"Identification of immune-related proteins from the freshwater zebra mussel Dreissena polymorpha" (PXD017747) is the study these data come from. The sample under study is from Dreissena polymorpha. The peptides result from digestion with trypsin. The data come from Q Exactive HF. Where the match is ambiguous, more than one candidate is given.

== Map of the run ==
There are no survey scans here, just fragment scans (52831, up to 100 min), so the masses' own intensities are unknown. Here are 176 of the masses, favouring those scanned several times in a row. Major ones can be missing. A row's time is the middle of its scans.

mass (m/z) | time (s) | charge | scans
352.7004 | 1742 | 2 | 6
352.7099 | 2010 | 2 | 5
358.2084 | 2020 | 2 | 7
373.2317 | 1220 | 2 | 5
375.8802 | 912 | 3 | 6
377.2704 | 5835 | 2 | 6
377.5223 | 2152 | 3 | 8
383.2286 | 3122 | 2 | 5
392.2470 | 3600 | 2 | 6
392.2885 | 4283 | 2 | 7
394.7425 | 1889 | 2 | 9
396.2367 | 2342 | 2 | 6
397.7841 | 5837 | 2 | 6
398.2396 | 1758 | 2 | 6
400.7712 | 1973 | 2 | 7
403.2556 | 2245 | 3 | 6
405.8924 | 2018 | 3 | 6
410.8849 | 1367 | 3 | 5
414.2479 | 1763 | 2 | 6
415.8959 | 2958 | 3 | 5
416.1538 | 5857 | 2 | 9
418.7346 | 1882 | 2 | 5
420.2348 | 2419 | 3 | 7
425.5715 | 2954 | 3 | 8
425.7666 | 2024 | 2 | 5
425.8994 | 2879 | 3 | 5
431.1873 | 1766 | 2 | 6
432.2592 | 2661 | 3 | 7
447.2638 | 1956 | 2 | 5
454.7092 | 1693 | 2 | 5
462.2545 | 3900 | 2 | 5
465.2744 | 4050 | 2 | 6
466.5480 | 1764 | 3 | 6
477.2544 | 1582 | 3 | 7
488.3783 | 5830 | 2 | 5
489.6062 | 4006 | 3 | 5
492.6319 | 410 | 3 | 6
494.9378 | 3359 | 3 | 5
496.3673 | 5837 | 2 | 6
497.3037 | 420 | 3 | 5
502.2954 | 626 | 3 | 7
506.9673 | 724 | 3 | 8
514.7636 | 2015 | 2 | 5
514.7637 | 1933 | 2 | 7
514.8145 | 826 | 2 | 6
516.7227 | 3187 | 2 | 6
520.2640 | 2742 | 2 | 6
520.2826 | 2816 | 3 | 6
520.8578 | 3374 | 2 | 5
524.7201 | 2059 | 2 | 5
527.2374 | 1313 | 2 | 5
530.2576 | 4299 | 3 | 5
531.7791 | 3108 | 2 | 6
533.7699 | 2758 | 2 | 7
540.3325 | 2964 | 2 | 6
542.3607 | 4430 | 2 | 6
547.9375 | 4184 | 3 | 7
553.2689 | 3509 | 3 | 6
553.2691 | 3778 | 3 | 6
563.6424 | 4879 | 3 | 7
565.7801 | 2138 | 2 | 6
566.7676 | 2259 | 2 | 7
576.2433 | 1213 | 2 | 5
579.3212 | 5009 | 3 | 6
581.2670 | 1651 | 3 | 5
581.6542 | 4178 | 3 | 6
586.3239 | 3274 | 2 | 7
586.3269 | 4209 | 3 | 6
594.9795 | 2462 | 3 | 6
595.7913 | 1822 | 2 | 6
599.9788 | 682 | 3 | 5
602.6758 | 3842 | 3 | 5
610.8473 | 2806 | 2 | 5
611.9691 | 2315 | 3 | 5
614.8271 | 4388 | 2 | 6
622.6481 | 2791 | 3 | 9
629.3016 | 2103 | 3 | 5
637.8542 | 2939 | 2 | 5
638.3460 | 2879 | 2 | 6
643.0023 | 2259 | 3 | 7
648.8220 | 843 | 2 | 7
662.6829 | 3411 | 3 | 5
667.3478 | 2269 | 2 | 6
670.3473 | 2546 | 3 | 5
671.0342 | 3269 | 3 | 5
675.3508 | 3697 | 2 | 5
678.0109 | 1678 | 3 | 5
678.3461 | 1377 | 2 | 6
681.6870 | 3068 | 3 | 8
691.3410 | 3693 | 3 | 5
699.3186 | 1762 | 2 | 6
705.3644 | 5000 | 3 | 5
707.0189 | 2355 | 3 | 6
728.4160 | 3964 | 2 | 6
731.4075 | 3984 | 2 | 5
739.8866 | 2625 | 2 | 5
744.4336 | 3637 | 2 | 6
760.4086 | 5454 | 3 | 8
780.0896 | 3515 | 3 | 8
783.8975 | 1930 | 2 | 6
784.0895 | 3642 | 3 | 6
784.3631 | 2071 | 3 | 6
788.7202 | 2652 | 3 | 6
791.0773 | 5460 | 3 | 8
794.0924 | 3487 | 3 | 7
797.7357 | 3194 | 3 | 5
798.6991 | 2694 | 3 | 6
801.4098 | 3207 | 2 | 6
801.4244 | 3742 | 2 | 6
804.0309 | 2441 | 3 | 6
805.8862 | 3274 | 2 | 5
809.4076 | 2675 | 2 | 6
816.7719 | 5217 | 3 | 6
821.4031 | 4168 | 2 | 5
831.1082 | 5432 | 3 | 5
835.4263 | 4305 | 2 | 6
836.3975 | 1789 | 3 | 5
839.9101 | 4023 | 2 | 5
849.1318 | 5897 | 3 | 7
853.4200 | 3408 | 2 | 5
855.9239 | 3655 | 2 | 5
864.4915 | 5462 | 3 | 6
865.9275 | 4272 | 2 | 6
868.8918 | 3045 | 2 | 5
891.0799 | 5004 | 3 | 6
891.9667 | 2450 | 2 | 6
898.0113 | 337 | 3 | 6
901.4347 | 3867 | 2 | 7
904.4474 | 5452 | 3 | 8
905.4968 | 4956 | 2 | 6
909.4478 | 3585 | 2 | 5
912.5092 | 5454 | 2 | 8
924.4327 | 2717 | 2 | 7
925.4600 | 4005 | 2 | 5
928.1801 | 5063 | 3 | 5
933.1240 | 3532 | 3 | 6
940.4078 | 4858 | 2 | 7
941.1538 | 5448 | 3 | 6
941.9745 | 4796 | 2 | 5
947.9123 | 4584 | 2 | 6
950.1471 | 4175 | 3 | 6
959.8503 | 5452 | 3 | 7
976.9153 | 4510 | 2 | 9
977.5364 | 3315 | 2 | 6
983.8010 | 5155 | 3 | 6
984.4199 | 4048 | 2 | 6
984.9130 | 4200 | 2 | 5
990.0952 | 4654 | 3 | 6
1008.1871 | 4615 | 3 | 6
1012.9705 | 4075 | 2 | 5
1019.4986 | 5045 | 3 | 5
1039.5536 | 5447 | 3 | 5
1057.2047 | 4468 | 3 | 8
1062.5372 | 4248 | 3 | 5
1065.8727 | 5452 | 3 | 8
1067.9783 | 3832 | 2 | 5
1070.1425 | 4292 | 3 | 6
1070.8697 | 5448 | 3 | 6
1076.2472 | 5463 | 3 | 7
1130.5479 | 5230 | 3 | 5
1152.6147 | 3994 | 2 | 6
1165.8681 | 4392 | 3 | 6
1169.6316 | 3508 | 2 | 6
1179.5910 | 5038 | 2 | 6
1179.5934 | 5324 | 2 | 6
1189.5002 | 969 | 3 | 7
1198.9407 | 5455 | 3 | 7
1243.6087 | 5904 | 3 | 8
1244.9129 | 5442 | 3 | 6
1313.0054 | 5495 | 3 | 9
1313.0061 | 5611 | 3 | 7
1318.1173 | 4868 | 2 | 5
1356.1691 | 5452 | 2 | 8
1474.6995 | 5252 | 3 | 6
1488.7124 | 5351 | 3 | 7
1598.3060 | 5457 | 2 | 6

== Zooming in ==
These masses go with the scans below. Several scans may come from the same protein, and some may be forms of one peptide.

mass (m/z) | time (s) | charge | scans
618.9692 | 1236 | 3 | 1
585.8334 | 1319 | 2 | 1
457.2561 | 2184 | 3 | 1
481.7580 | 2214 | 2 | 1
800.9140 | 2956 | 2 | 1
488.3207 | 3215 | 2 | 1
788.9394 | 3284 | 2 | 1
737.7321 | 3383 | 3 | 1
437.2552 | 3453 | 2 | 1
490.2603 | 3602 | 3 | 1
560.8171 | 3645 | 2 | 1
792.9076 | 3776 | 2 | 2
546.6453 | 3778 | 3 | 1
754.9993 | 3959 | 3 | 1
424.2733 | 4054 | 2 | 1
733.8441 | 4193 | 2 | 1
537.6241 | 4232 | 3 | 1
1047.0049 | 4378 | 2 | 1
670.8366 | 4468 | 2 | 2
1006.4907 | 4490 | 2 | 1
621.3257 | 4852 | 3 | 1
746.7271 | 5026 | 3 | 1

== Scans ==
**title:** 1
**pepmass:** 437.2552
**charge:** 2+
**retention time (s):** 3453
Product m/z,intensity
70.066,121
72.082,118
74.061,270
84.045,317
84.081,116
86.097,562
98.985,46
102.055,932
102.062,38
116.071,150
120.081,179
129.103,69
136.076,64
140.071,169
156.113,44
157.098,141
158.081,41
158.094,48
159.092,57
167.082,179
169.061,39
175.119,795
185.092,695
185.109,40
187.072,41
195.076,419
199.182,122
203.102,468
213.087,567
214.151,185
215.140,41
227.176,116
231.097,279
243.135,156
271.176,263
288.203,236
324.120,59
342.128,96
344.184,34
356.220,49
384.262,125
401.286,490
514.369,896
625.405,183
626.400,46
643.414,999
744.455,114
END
Explained peaks: 175.119 = y1, 288.203 = y2, 401.286 = y3, 643.414 = y5, 231.097 = b2, 344.184 = b3, 158.094 = y1-NH3, 271.176 = y2-NH3, 384.262 = y3-NH3, 625.405 = y5-H2O, 213.087 = b2-H2O, 74.061 = a1, 203.102 = a2, 199.182 = internal-IL-CO, 215.140 = internal-EL-CO, 227.176 = internal-IL, 243.135 = internal-EL, 356.220 = internal-LEI, 84.045 = imm(E-H2O), 86.097 = imm(L/I), 102.055 = imm(E)
Hits:
- TELEILR, weak
- TEIELLR, weak
The I/L forms fit the peaks equally well.

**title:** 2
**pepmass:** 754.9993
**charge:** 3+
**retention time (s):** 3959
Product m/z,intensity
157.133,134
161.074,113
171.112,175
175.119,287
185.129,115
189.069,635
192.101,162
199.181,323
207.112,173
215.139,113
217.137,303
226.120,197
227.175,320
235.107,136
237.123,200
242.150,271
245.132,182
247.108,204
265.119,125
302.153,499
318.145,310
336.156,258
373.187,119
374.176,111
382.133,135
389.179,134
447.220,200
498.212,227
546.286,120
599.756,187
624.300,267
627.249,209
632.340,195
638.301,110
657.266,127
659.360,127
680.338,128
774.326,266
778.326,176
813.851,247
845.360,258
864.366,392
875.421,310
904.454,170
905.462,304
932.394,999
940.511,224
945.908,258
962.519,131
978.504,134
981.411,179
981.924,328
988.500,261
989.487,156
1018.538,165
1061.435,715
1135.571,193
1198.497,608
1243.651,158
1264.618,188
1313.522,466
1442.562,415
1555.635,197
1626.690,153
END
Explained peaks: 175.119 = y1, 498.212 = y3, 627.249 = y4, 774.326 = y5, 845.360 = y6, 932.394 = y7, 1061.435 = y8, 1198.497 = y9, 599.756 = y9^2, 1313.522 = y10, 657.266 = y10^2, 1442.562 = y11, 1555.635 = y12, 778.326 = y12^2, 1626.690 = y13, 813.851 = y13^2, 864.366 = y14^2, 945.908 = y15^2, 981.411 = y16^2, 189.069 = b2, 302.153 = b3, 373.187 = b4, 161.074 = a2, 157.133 = internal-IA-CO, 171.112 = internal-GI, 185.129 = internal-IA, 207.112 = internal-AY-CO, 235.107 = internal-AY, 237.123 = internal-YT-CO, 242.150 = internal-GIA, 247.108 = internal-YT-H2O, 265.119 = internal-YT, 318.145 = internal-AYT-H2O, 336.156 = internal-AYT, 382.133 = internal-EDH
Hits:
- MGIAYTALEDHESAFEC[Carbamidomethyl]YR, very strong

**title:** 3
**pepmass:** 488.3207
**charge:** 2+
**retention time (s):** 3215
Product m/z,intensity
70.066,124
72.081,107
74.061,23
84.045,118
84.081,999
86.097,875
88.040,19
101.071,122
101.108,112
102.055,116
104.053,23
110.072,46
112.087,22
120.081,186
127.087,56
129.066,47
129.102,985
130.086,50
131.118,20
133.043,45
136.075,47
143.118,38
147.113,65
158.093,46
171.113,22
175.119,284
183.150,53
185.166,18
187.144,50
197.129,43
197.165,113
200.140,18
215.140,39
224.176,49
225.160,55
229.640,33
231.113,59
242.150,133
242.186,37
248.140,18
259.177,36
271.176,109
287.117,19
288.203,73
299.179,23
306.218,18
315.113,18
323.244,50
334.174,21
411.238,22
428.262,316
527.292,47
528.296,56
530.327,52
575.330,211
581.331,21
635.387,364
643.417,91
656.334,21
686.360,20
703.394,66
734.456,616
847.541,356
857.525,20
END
Explained peaks: 175.119 = y1, 288.203 = y2, 635.387 = y5, 734.456 = y6, 847.541 = y7, 242.186 = b2, 158.093 = y1-NH3, 271.176 = y2-NH3, 224.176 = b2-H2O, 225.160 = b2-NH3, 323.244 = b3-H2O, 101.108 = a1, 334.174 = internal-VFS, 72.081 = imm(V), 84.081 = imm(K-NH3), 86.097 = imm(L/I), 112.087 = imm(R-NH3), 120.081 = imm(F)
Hits:
- KLVFSIIR, strong

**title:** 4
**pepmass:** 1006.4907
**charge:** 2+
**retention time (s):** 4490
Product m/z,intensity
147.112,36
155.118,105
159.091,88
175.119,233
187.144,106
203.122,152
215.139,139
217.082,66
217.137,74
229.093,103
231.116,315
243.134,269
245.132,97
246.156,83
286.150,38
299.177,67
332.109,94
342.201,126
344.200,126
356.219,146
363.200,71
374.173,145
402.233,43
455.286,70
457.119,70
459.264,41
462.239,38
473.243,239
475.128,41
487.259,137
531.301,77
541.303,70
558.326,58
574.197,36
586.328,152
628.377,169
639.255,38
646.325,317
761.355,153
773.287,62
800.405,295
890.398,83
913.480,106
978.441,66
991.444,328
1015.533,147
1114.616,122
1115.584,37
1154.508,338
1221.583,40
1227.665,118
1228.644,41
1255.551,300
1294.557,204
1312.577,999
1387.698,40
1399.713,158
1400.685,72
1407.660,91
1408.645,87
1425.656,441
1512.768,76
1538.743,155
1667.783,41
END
Explained peaks: 175.119 = y1, 246.156 = y2, 646.325 = y6, 761.355 = y7, 890.398 = y8, 991.444 = y9, 1154.508 = y10, 1255.551 = y11, 1312.577 = y12, 1425.656 = y13, 1538.743 = y14, 1667.783 = y15, 231.116 = b2, 344.200 = b3, 473.243 = b4, 586.328 = b5, 1294.557 = y12-H2O, 1407.660 = y13-H2O, 1408.645 = y13-NH3, 203.122 = a2, 215.139 = internal-IE-CO, 217.137 = internal-MI-CO, 243.134 = internal-IE, 245.132 = internal-MI, 356.219 = internal-IEL, 374.173 = internal-MIE, 487.259 = internal-MIEL
Hits:
- VMIELLGTYTEDNASQAR via the M+1 peak, very strong

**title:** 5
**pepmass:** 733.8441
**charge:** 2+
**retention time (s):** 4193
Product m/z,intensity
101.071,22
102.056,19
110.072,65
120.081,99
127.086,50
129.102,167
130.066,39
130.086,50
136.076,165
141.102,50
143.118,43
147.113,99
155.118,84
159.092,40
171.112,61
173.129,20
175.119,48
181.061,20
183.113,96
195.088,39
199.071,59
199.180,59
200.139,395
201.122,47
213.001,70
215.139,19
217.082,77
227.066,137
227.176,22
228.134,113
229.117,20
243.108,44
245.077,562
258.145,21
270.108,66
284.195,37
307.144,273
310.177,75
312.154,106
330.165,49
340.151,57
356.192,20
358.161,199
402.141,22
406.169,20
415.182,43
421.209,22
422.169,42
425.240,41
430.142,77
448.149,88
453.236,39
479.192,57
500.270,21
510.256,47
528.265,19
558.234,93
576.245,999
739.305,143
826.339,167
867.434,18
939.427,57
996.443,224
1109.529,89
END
Explained peaks: 147.113 = y1, 307.144 = y2, 422.169 = y3, 479.192 = y4, 576.245 = y5, 739.305 = y6, 826.339 = y7, 939.427 = y8, 996.443 = y9, 1109.529 = y10, 245.077 = b2, 358.161 = b3, 528.265 = b5, 129.102 = y1-H2O, 130.086 = y1-NH3, 558.234 = y5-H2O, 227.066 = b2-H2O, 340.151 = b3-H2O, 453.236 = b4-H2O, 510.256 = b5-H2O, 102.056 = a1, 217.082 = a2, 330.165 = a3, 500.270 = a5, 143.118 = internal-LG-CO, 171.112 = internal-LG, 173.129 = internal-LS-CO, 183.113 = internal-LS-H2O, 199.180 = internal-IL-CO, 201.122 = internal-LS, 227.176 = internal-IL, 229.117 = internal-DI, 258.145 = internal-GLS, 270.108 = internal-PGD, 284.195 = internal-ILG, 421.209 = internal-GLSY, 430.142 = internal-PGDC[Carbamidomethyl], 136.076 = imm(Y)
Hits:
- EDILGLSYPGDC[Carbamidomethyl]K, moderate
- EDLLGLSYPGDC[Carbamidomethyl]K, very weak
The I/L forms fit the peaks equally well.

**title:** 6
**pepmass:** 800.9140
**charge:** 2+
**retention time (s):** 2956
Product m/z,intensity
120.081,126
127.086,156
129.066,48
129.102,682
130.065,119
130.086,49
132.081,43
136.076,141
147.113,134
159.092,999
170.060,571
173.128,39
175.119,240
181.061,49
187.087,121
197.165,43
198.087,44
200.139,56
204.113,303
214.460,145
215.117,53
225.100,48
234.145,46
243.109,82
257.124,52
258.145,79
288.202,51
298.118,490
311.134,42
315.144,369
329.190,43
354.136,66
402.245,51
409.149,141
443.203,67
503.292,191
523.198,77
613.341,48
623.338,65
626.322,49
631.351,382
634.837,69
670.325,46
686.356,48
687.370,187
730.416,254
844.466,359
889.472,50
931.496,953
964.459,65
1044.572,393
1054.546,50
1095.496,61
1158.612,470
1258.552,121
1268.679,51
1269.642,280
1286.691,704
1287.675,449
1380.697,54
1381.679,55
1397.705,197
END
Explained peaks: 175.119 = y1, 288.202 = y2, 402.245 = y3, 503.292 = y4, 631.351 = y5, 730.416 = y6, 844.466 = y7, 931.496 = y8, 1044.572 = y9, 1158.612 = y10, 1286.691 = y11, 315.144 = b2, 443.203 = b3, 670.325 = b5, 613.341 = y5-H2O, 1268.679 = y11-H2O, 1269.642 = y11-NH3, 634.837 = y11-H2O^2, 1397.705 = y12-NH3, 298.118 = b2-NH3, 243.109 = internal-QN, 257.124 = internal-QQ, 159.092 = imm(W)
Hits:
- WQQNLSNVQTNLR, very strong

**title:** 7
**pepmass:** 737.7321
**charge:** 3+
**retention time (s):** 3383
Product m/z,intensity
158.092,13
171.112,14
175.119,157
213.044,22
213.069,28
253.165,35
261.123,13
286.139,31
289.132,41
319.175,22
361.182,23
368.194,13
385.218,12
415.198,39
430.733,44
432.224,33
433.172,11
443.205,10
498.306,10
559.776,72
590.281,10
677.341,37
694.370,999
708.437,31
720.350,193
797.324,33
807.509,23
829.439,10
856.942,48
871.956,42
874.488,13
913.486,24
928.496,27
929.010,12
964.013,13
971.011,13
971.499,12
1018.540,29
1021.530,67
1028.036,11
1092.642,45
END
Explained peaks: 175.119 = y1, 361.182 = y3, 430.733 = y7^2, 559.776 = y9^2, 856.942 = y15^2, 913.486 = y16^2, 971.011 = y17^2, 385.218 = b3, 498.306 = b4, 708.437 = b6, 807.509 = b7, 1092.642 = b10, 1018.540 = b18^2, 158.092 = y1-NH3, 971.499 = y8-H2O, 253.165 = b2-NH3, 368.194 = b3-NH3, 286.139 = internal-IGD
Hits:
- IRDIPIVIGDEEIRTEGER via the M+1 peak, very strong

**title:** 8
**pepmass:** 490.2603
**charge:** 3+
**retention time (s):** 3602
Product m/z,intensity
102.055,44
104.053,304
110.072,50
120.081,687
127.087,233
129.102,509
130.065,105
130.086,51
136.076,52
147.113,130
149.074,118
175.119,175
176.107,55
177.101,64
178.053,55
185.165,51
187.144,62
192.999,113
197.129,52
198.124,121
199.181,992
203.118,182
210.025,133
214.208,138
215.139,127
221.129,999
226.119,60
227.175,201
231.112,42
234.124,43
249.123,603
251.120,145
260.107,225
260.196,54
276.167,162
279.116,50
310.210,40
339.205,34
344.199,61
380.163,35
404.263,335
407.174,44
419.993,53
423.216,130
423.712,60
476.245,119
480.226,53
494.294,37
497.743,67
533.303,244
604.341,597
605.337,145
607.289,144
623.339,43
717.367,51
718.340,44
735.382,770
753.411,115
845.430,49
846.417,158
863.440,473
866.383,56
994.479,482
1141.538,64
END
Explained peaks: 147.113 = y1, 404.263 = y3, 533.303 = y4, 604.341 = y5, 735.382 = y6, 863.440 = y7, 994.479 = y8, 497.743 = y8^2, 1141.538 = y9, 227.175 = b2, 129.102 = y1-H2O, 130.086 = y1-NH3, 845.430 = y7-H2O, 846.417 = y7-NH3, 423.216 = y7-H2O^2, 423.712 = y7-NH3^2, 310.210 = b3-H2O, 717.367 = b6-NH3, 199.181 = a2, 187.144 = internal-LT-CO, 197.129 = internal-LT-H2O, 215.139 = internal-LT, 221.129 = internal-TF-CO, 231.112 = internal-TF-H2O, 249.123 = internal-TF, 251.120 = internal-FM-CO, 260.107 = internal-MQ, 279.116 = internal-FM, 380.163 = internal-TFM, 407.174 = internal-FMQ, 102.055 = imm(E), 104.053 = imm(M), 120.081 = imm(F)
Hits:
- LLTFMQMAETRK, very strong

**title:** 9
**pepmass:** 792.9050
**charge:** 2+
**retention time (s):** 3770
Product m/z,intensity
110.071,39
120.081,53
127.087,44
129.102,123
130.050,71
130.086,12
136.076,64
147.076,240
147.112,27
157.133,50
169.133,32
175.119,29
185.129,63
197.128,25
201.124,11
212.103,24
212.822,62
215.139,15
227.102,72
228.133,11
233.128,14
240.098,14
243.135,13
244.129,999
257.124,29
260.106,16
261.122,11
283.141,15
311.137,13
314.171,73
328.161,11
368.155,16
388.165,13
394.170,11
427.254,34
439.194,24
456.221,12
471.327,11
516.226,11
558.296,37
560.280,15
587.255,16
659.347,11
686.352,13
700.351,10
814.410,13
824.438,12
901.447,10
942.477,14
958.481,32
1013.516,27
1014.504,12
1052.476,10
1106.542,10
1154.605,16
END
Explained peaks: 147.076 = y1, 244.129 = y2, 185.129 = b2, 314.171 = b3, 427.254 = b4, 558.296 = b5, 686.352 = b6, 814.410 = b7, 942.477 = b8, 1013.516 = b9, 130.050 = y1-NH3, 227.102 = y2-NH3, 157.133 = a2, 169.133 = internal-VP-CO, 197.128 = internal-VP, 201.124 = internal-TV, 215.139 = internal-LE-CO, 243.135 = internal-LE, 257.124 = internal-QQ, 260.106 = internal-MQ, 328.161 = internal-QQA, 388.165 = internal-MQQ, 456.221 = internal-QQQA, 516.226 = internal-MQQQ
Hits:
- ALEIMQQQAQTVPQ, very strong

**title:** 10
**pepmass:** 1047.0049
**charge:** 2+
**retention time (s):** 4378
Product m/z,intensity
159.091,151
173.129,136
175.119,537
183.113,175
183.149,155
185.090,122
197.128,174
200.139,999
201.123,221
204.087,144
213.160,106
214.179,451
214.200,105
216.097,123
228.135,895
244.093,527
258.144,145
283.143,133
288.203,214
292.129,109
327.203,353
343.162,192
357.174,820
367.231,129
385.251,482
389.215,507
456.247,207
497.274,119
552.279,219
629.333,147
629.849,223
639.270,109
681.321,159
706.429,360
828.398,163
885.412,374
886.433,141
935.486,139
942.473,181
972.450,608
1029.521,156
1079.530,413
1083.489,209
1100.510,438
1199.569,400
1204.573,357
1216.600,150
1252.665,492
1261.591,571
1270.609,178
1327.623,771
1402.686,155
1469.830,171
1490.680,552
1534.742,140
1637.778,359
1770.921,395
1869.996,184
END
Explained peaks: 389.215 = y4, 552.279 = y5, 681.321 = y6, 828.398 = y7, 885.412 = y8, 972.450 = y9, 1100.510 = y10, 1199.569 = y11, 1270.609 = y12, 1327.623 = y13, 1490.680 = y14, 1637.778 = y15, 357.174 = b3, 456.247 = b4, 258.144 = y2-NH3, 1083.489 = y10-NH3, 201.123 = a2, 228.135 = internal-GAV, 292.129 = internal-YGA, 343.162 = internal-DQV
Hits:
- IDQVFYGAVQSGFEYGGQK, very strong

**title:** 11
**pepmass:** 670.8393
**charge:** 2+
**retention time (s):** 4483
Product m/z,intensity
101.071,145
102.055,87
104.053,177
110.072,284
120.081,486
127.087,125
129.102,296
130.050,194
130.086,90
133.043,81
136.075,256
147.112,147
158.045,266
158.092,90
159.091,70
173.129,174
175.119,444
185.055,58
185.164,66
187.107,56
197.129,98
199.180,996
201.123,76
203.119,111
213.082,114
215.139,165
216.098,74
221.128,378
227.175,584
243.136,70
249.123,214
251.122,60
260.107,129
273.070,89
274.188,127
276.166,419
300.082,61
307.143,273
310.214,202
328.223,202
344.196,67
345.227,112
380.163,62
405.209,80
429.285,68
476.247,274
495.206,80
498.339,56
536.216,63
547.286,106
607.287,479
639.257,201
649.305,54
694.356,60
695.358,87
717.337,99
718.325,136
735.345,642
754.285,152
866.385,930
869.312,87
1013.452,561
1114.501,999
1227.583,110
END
Relative to scan 8, this peptide measures about 128.10 Da lighter. Shared peaks include scan 8's b2. Moved by the same mass: that scan's y3 to 276.166 (y2 here), y4 to 405.209 (y3 here), y5 to 476.247 (y4 here), y6 to 607.287 (y5 here), y7 to 735.345 (y6 here).
Explained peaks: 175.119 = y1, 276.166 = y2, 405.209 = y3, 476.247 = y4, 607.287 = y5, 735.345 = y6, 866.385 = y7, 1013.452 = y8, 1114.501 = y9, 1227.583 = y10, 227.175 = b2, 328.223 = b3, 158.092 = y1-NH3, 717.337 = y6-H2O, 718.325 = y6-NH3, 310.214 = b3-H2O, 199.180 = a2, 197.129 = internal-LT-H2O, 215.139 = internal-LT, 221.128 = internal-TF-CO, 249.123 = internal-TF, 260.107 = internal-MQ, 380.163 = internal-TFM, 101.071 = imm(Q), 102.055 = imm(E), 104.053 = imm(M), 120.081 = imm(F)
Hits:
- LLTFMQMAETR, very strong

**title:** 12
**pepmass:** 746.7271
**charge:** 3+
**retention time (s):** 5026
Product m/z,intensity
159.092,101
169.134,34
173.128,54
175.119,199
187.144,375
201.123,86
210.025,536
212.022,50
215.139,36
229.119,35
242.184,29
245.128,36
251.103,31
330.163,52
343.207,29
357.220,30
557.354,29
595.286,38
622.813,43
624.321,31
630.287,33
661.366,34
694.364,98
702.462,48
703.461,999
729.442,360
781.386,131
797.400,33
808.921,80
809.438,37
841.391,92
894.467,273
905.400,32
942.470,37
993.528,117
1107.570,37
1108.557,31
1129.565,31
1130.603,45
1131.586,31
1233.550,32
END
Explained peaks: 175.119 = y1, 595.286 = y5, 694.364 = y6, 781.386 = y7, 894.467 = y8, 993.528 = y9, 1130.603 = y10, 808.921 = y14^2, 215.139 = b2, 330.163 = b3, 1107.570 = b9, 622.813 = b10^2, 187.144 = a2
Hits:
- TIDYKPFIEHVLSVFGSER via the M+1 peak, very strong

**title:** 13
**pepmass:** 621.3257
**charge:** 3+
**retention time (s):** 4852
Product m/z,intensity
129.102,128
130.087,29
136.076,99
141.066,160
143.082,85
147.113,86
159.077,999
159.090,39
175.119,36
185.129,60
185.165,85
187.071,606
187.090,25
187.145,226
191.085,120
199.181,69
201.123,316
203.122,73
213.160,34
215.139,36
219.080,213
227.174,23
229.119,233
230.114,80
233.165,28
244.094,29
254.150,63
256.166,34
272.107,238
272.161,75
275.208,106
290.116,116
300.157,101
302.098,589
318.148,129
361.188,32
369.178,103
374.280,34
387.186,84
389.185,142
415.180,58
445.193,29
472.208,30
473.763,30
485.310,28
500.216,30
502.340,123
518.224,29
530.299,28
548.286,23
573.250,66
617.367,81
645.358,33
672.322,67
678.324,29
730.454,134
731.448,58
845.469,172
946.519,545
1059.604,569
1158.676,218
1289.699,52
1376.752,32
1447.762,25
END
Explained peaks: 147.113 = y1, 275.208 = y2, 374.280 = y3, 502.340 = y4, 617.367 = y5, 730.454 = y6, 845.469 = y7, 946.519 = y8, 473.763 = y8^2, 1059.604 = y9, 530.299 = y9^2, 1158.676 = y10, 1289.699 = y11, 645.358 = y11^2, 1376.752 = y12, 1447.762 = y13, 187.071 = b2, 302.098 = b3, 415.180 = b4, 573.250 = b6, 129.102 = y1-H2O, 130.087 = y1-NH3, 485.310 = y4-NH3, 159.077 = a2, 387.186 = a4, 185.129 = internal-LA, 185.165 = internal-VI-CO, 187.145 = internal-IT-CO, 191.085 = internal-SM-CO, 201.123 = internal-DL-CO, 213.160 = internal-VI, 215.139 = internal-IT, 219.080 = internal-SM, 229.119 = internal-DL, 244.094 = internal-DQ, 254.150 = internal-LAS-H2O, 272.107 = internal-ASM-H2O, 272.161 = internal-LAS, 290.116 = internal-ASM, 300.157 = internal-ADL, 318.148 = internal-SMV, 389.185 = internal-ASMV, 445.193 = internal-TDLD
Hits:
- DADLASMVITDLDQVKK, very strong

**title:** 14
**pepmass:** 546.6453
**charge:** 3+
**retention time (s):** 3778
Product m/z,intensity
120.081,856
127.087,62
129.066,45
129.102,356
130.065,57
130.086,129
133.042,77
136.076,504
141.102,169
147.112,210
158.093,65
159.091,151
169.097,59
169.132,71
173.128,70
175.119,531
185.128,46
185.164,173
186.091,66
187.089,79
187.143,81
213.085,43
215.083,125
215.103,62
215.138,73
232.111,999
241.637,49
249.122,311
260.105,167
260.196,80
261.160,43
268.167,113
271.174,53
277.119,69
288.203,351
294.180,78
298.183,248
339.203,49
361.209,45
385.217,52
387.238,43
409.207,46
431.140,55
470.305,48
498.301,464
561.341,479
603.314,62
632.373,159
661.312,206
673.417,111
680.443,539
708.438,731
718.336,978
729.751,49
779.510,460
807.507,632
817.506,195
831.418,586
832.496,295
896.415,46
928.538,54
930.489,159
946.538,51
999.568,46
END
Explained peaks: 175.119 = y1, 288.203 = y2, 661.312 = y5, 718.336 = y6, 831.418 = y7, 930.489 = y8, 385.217 = b3, 498.301 = b4, 298.183 = b5^2, 708.438 = b6, 807.507 = b7, 158.093 = y1-NH3, 271.174 = y2-NH3, 127.087 = b2-NH3^2, 470.305 = a4, 680.443 = a6, 779.510 = a7, 431.140 = internal-GDEE
Hits:
- IRDIPIVIGDEEIR, very strong

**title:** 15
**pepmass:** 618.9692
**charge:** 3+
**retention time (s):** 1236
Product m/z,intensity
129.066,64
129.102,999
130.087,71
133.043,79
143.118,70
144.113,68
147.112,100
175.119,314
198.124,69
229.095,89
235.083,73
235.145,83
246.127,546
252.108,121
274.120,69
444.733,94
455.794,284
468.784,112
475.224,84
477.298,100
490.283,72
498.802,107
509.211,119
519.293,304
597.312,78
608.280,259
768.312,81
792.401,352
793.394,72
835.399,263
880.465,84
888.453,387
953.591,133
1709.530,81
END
Explained peaks: 147.112 = y1, 519.293 = y4, 888.453 = y8, 444.733 = y8^2, 252.108 = b2, 509.211 = b4, 608.280 = b5, 768.312 = b6, 129.102 = y1-H2O, 130.087 = y1-NH3, 793.394 = y14-H2O^2, 235.083 = b2-NH3, 475.224 = b8-H2O^2, 133.043 = imm(C(cam))
Hits:
- HNEQVC[Carbamidomethyl]KAPGSQPFQK, strong

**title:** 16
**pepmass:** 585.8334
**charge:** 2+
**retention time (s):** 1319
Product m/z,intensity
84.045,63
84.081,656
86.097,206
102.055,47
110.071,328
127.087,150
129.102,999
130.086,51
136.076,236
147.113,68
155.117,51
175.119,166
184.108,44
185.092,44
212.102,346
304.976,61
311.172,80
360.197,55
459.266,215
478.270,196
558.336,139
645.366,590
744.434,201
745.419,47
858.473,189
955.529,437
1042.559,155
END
Explained peaks: 175.119 = y1, 360.197 = y4, 459.266 = y5, 558.336 = y6, 645.366 = y7, 744.434 = y8, 858.473 = y9, 955.529 = y10, 478.270 = y10^2, 1042.559 = y11, 184.108 = internal-PN-CO, 185.092 = internal-SP, 212.102 = internal-PN, 311.172 = internal-PNV, 84.081 = imm(K-NH3)
Hits:
- KSPNVSVVAGGR, very strong

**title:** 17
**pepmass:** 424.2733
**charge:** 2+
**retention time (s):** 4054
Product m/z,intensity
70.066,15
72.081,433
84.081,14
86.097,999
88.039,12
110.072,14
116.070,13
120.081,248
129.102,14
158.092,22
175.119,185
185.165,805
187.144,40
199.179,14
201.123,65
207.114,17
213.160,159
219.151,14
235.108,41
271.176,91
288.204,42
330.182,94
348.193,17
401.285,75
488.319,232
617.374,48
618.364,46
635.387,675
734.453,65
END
Relative to scan 3, this peptide measures about 128.09 Da lighter. Recurring here: scan 3's y1, y2, y5 and y6.
Explained peaks: 175.119 = y1, 288.204 = y2, 401.285 = y3, 488.319 = y4, 635.387 = y5, 734.453 = y6, 213.160 = b2, 158.092 = y1-NH3, 271.176 = y2-NH3, 617.374 = y5-H2O, 618.364 = y5-NH3, 185.165 = a2, 201.123 = internal-SI, 207.114 = internal-FS-CO, 235.108 = internal-FS, 330.182 = internal-FSI-H2O, 348.193 = internal-FSI, 72.081 = imm(V), 86.097 = imm(L/I), 120.081 = imm(F)
Hits:
- LVFSIIR, very strong

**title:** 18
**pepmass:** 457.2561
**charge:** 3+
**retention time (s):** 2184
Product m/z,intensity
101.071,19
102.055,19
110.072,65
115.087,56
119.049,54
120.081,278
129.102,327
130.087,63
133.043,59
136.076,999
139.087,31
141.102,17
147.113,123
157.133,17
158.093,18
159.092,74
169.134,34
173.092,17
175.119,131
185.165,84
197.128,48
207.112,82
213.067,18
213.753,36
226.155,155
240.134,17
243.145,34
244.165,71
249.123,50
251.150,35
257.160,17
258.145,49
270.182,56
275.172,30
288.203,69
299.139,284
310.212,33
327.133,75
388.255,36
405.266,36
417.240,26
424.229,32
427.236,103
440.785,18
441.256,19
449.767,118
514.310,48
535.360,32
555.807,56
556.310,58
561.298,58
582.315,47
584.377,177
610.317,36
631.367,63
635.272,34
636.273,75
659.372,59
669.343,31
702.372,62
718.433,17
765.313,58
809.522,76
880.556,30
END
Explained peaks: 147.113 = y1, 275.172 = y2, 388.255 = y3, 244.165 = y4^2, 584.377 = y5, 809.522 = y7, 405.266 = y7^2, 880.556 = y8, 440.785 = y8^2, 327.133 = b2, 129.102 = y1-H2O, 130.087 = y1-NH3, 257.160 = y2-H2O, 258.145 = y2-NH3, 299.139 = a2, 169.134 = internal-PV-CO, 197.128 = internal-PV, 226.155 = internal-PK, 310.212 = internal-PVI, 535.360 = internal-PKPVI, 101.071 = imm(Q), 136.076 = imm(Y)
Hits:
- YYYAPKPVIQK, very strong

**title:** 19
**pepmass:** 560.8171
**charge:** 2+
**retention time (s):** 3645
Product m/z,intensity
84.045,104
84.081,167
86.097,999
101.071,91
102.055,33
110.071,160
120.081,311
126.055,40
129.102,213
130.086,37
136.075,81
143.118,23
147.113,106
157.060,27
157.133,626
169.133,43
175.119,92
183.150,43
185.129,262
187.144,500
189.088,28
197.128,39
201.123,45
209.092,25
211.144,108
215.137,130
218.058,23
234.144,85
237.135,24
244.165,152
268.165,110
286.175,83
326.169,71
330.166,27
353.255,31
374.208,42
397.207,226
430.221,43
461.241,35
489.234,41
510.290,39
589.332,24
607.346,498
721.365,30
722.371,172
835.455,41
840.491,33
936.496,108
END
Explained peaks: 147.113 = y1, 234.144 = y2, 397.207 = y3, 510.290 = y4, 607.346 = y5, 722.371 = y6, 835.455 = y7, 936.496 = y8, 185.129 = b2, 286.175 = b3, 129.102 = y1-H2O, 130.086 = y1-NH3, 589.332 = y5-H2O, 268.165 = b3-H2O, 157.133 = a2, 183.150 = internal-PL-CO, 187.144 = internal-LT-CO, 197.128 = internal-LT-H2O, 211.144 = internal-PL, 215.137 = internal-LT, 326.169 = internal-IDP, 330.166 = internal-TID, 374.208 = internal-PLY, 461.241 = internal-PLYS, 489.234 = internal-DPLY, 84.081 = imm(K-NH3), 86.097 = imm(L/I), 136.075 = imm(Y)
Hits:
- ALTIDPLYSK, very strong

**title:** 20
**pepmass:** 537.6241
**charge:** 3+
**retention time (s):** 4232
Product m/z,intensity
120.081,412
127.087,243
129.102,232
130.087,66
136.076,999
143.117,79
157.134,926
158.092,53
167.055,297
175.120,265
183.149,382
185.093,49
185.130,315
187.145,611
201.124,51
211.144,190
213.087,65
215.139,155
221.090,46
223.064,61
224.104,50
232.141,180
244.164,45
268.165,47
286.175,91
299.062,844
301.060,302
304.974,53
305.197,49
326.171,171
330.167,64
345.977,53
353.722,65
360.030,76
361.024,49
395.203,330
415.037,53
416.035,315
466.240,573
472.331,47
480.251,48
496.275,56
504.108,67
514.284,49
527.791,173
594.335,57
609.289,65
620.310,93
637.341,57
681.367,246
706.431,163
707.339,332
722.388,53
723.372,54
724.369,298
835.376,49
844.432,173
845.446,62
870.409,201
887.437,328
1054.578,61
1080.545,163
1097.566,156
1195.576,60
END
Against scan 19, the neutral mass is about 490.23 Da heavier. The peaks in common include that scan's b2 and b3. Shifted by that mass: scan 19's y1 to 637.341 (y5 here), y2 to 724.369 (y6 here), y3 to 887.437 (y7 here), y5 to 1097.566 (y9 here).
Explained peaks: 175.120 = y1, 232.141 = y2, 395.203 = y3, 466.240 = y4, 637.341 = y5, 724.369 = y6, 887.437 = y7, 1097.566 = y9, 185.130 = b2, 286.175 = b3, 514.284 = b5, 158.092 = y1-NH3, 620.310 = y5-NH3, 707.339 = y6-NH3, 870.409 = y7-NH3, 1080.545 = y9-NH3, 1195.576 = y10-NH3, 268.165 = b3-H2O, 496.275 = b5-H2O, 681.367 = b12-H2O^2, 157.134 = a2, 183.149 = internal-PL-CO, 185.093 = internal-DP-CO, 187.145 = internal-LT-CO, 211.144 = internal-PL, 213.087 = internal-DP, 215.139 = internal-LT, 221.090 = internal-YG, 326.171 = internal-IDP, 330.167 = internal-TID, 136.076 = imm(Y)
Hits:
- ALTIDPLYSK[Carbamyl]AYGR, strong

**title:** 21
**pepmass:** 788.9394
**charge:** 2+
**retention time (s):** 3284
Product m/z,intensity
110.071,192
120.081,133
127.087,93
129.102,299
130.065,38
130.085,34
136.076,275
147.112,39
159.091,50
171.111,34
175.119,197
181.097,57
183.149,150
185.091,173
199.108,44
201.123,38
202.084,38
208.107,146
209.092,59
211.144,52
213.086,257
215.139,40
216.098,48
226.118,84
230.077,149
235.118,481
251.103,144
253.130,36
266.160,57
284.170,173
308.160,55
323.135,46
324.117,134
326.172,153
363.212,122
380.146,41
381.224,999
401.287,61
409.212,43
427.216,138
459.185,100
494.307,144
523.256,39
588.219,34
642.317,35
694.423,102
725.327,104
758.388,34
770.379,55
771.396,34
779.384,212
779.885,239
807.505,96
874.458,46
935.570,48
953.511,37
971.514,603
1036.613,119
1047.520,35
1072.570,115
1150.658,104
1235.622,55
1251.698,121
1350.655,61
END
Explained peaks: 147.112 = y1, 284.170 = y2, 381.224 = y3, 494.307 = y4, 694.423 = y6, 807.505 = y7, 935.570 = y8, 1036.613 = y9, 1150.658 = y10, 1251.698 = y11, 213.086 = b2, 326.172 = b3, 427.216 = b4, 642.317 = b6, 770.379 = b7, 129.102 = y1-H2O, 130.085 = y1-NH3, 266.160 = y2-H2O, 363.212 = y3-H2O, 308.160 = b3-H2O, 409.212 = b4-H2O, 523.256 = b5-H2O, 185.091 = a2, 110.071 = imm(H)
Hits:
- DPLTNTQITVIPHK, very strong

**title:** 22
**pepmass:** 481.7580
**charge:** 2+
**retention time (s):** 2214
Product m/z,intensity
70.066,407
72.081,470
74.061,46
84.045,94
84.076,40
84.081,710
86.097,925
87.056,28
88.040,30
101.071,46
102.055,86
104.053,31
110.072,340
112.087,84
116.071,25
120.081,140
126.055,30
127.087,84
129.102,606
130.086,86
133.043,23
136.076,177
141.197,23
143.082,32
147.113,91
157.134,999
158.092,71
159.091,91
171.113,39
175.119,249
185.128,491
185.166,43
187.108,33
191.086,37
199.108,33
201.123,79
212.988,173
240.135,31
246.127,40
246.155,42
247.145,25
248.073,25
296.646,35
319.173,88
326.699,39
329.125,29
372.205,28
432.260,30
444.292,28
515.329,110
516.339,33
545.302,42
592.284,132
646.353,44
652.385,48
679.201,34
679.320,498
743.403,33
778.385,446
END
Explained peaks: 175.119 = y1, 319.173 = y3, 432.260 = y4, 592.284 = y5, 296.646 = y5^2, 679.320 = y6, 778.385 = y7, 185.128 = b2, 158.092 = y1-NH3, 157.134 = a2, 187.108 = internal-VS, 201.123 = internal-LS, 72.081 = imm(V), 86.097 = imm(L/I), 112.087 = imm(R-NH3), 133.043 = imm(C(cam))
Hits:
- AIVSC[Carbamidomethyl]LSGR, very strong

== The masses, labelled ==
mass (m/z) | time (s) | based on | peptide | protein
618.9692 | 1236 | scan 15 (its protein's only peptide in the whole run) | HNEQVC[Carbamidomethyl]KAPGSQPFQK | Ran-specific GTPase-activating protein (A0A9D4NID5) (rests on one peptide)
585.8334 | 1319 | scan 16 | KSPNVSVVAGGR | Multifunctional fusion protein (A0A9D3Y1P5)
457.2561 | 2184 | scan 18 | YYYAPKPVIQK | Multifunctional fusion protein (A0A9D3Y1P5)
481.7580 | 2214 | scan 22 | AIVSC[Carbamidomethyl]LSGR | a variant or close relative of Multifunctional fusion protein (A0A9D3Y1P5)
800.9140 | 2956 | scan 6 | WQQNLSNVQTNLR | Eukaryotic translation initiation factor 3 subunit M (A0A9D4MK79)
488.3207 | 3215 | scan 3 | KLVFSIIR | SGTA homodimerisation domain-containing protein (A0A9D3Y5L1)
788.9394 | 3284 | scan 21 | DPLTNTQITVIPHK | Uncharacterized protein (A0A9D4RML7)
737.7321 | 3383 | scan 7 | IRDIPIVIGDEEIRTEGER via the M+1 peak | Multifunctional fusion protein (A0A9D3Y1P5)
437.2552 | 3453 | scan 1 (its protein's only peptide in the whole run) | TELEILR (I or L uncertain) | Mab-21-like HhH/H2TH-like domain-containing protein (A0A9D4ME94) (rests on one peptide)
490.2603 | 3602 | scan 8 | LLTFMQMAETRK | Eukaryotic translation initiation factor 3 subunit M (A0A9D4MK79)
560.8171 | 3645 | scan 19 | ALTIDPLYSK | SGTA homodimerisation domain-containing protein (A0A9D3Y5L1)
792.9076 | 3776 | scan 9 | ALEIMQQQAQTVPQ | Eukaryotic translation initiation factor 3 subunit M (A0A9D4MK79)
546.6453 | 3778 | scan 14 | IRDIPIVIGDEEIR | Multifunctional fusion protein (A0A9D3Y1P5)
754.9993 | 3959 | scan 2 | MGIAYTALEDHESAFEC[Carbamidomethyl]YR | SGTA homodimerisation domain-containing protein (A0A9D3Y5L1)
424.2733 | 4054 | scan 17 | LVFSIIR | SGTA homodimerisation domain-containing protein (A0A9D3Y5L1)
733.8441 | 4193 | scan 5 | EDILGLSYPGDC[Carbamidomethyl]K (I or L uncertain) | Uncharacterized protein (A0A9D4RML7)
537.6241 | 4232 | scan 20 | ALTIDPLYSK[Carbamyl]AYGR | SGTA homodimerisation domain-containing protein (A0A9D3Y5L1)
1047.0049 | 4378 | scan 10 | IDQVFYGAVQSGFEYGGQK | Multifunctional fusion protein (A0A9D3Y1P5)
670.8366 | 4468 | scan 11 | LLTFMQMAETR | Eukaryotic translation initiation factor 3 subunit M (A0A9D4MK79)
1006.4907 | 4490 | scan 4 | VMIELLGTYTEDNASQAR via the M+1 peak | Eukaryotic translation initiation factor 3 subunit M (A0A9D4MK79)
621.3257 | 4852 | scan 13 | DADLASMVITDLDQVKK | Eukaryotic translation initiation factor 3 subunit M (A0A9D4MK79)
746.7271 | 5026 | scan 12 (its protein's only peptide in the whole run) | TIDYKPFIEHVLSVFGSER via the M+1 peak | Amidohydrolase-related domain-containing protein (A0A9D4QU82) (rests on one peptide)

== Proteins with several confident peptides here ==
- Scans 2, 3, 17, 19 and 20: 5 peptides of SGTA homodimerisation domain-containing protein (DPMN_081210, A0A9D3Y5L1). These scans cover residues 6-13 and 154-186 of its 323 residues.
- Scans 4, 6, 8, 9, 11 and 13: 6 peptides of Eukaryotic translation initiation factor 3 subunit M (DPMN_000778, A0A9D4MK79). These scans cover residues 135-151, 186-203, 281-292 and 359-385 of its 385 residues.
- Scans 5 and 21: 2 peptides of Uncharacterized protein (DPMN_037776, A0A9D4RML7). These scans cover residues 45-57 and 83-96 of its 163 residues.
- Scans 7, 10, 14, 16, 18 and 22: 6 peptides of Multifunctional fusion protein (DPMN_190685, A0A9D3Y1P5) or of its close relatives.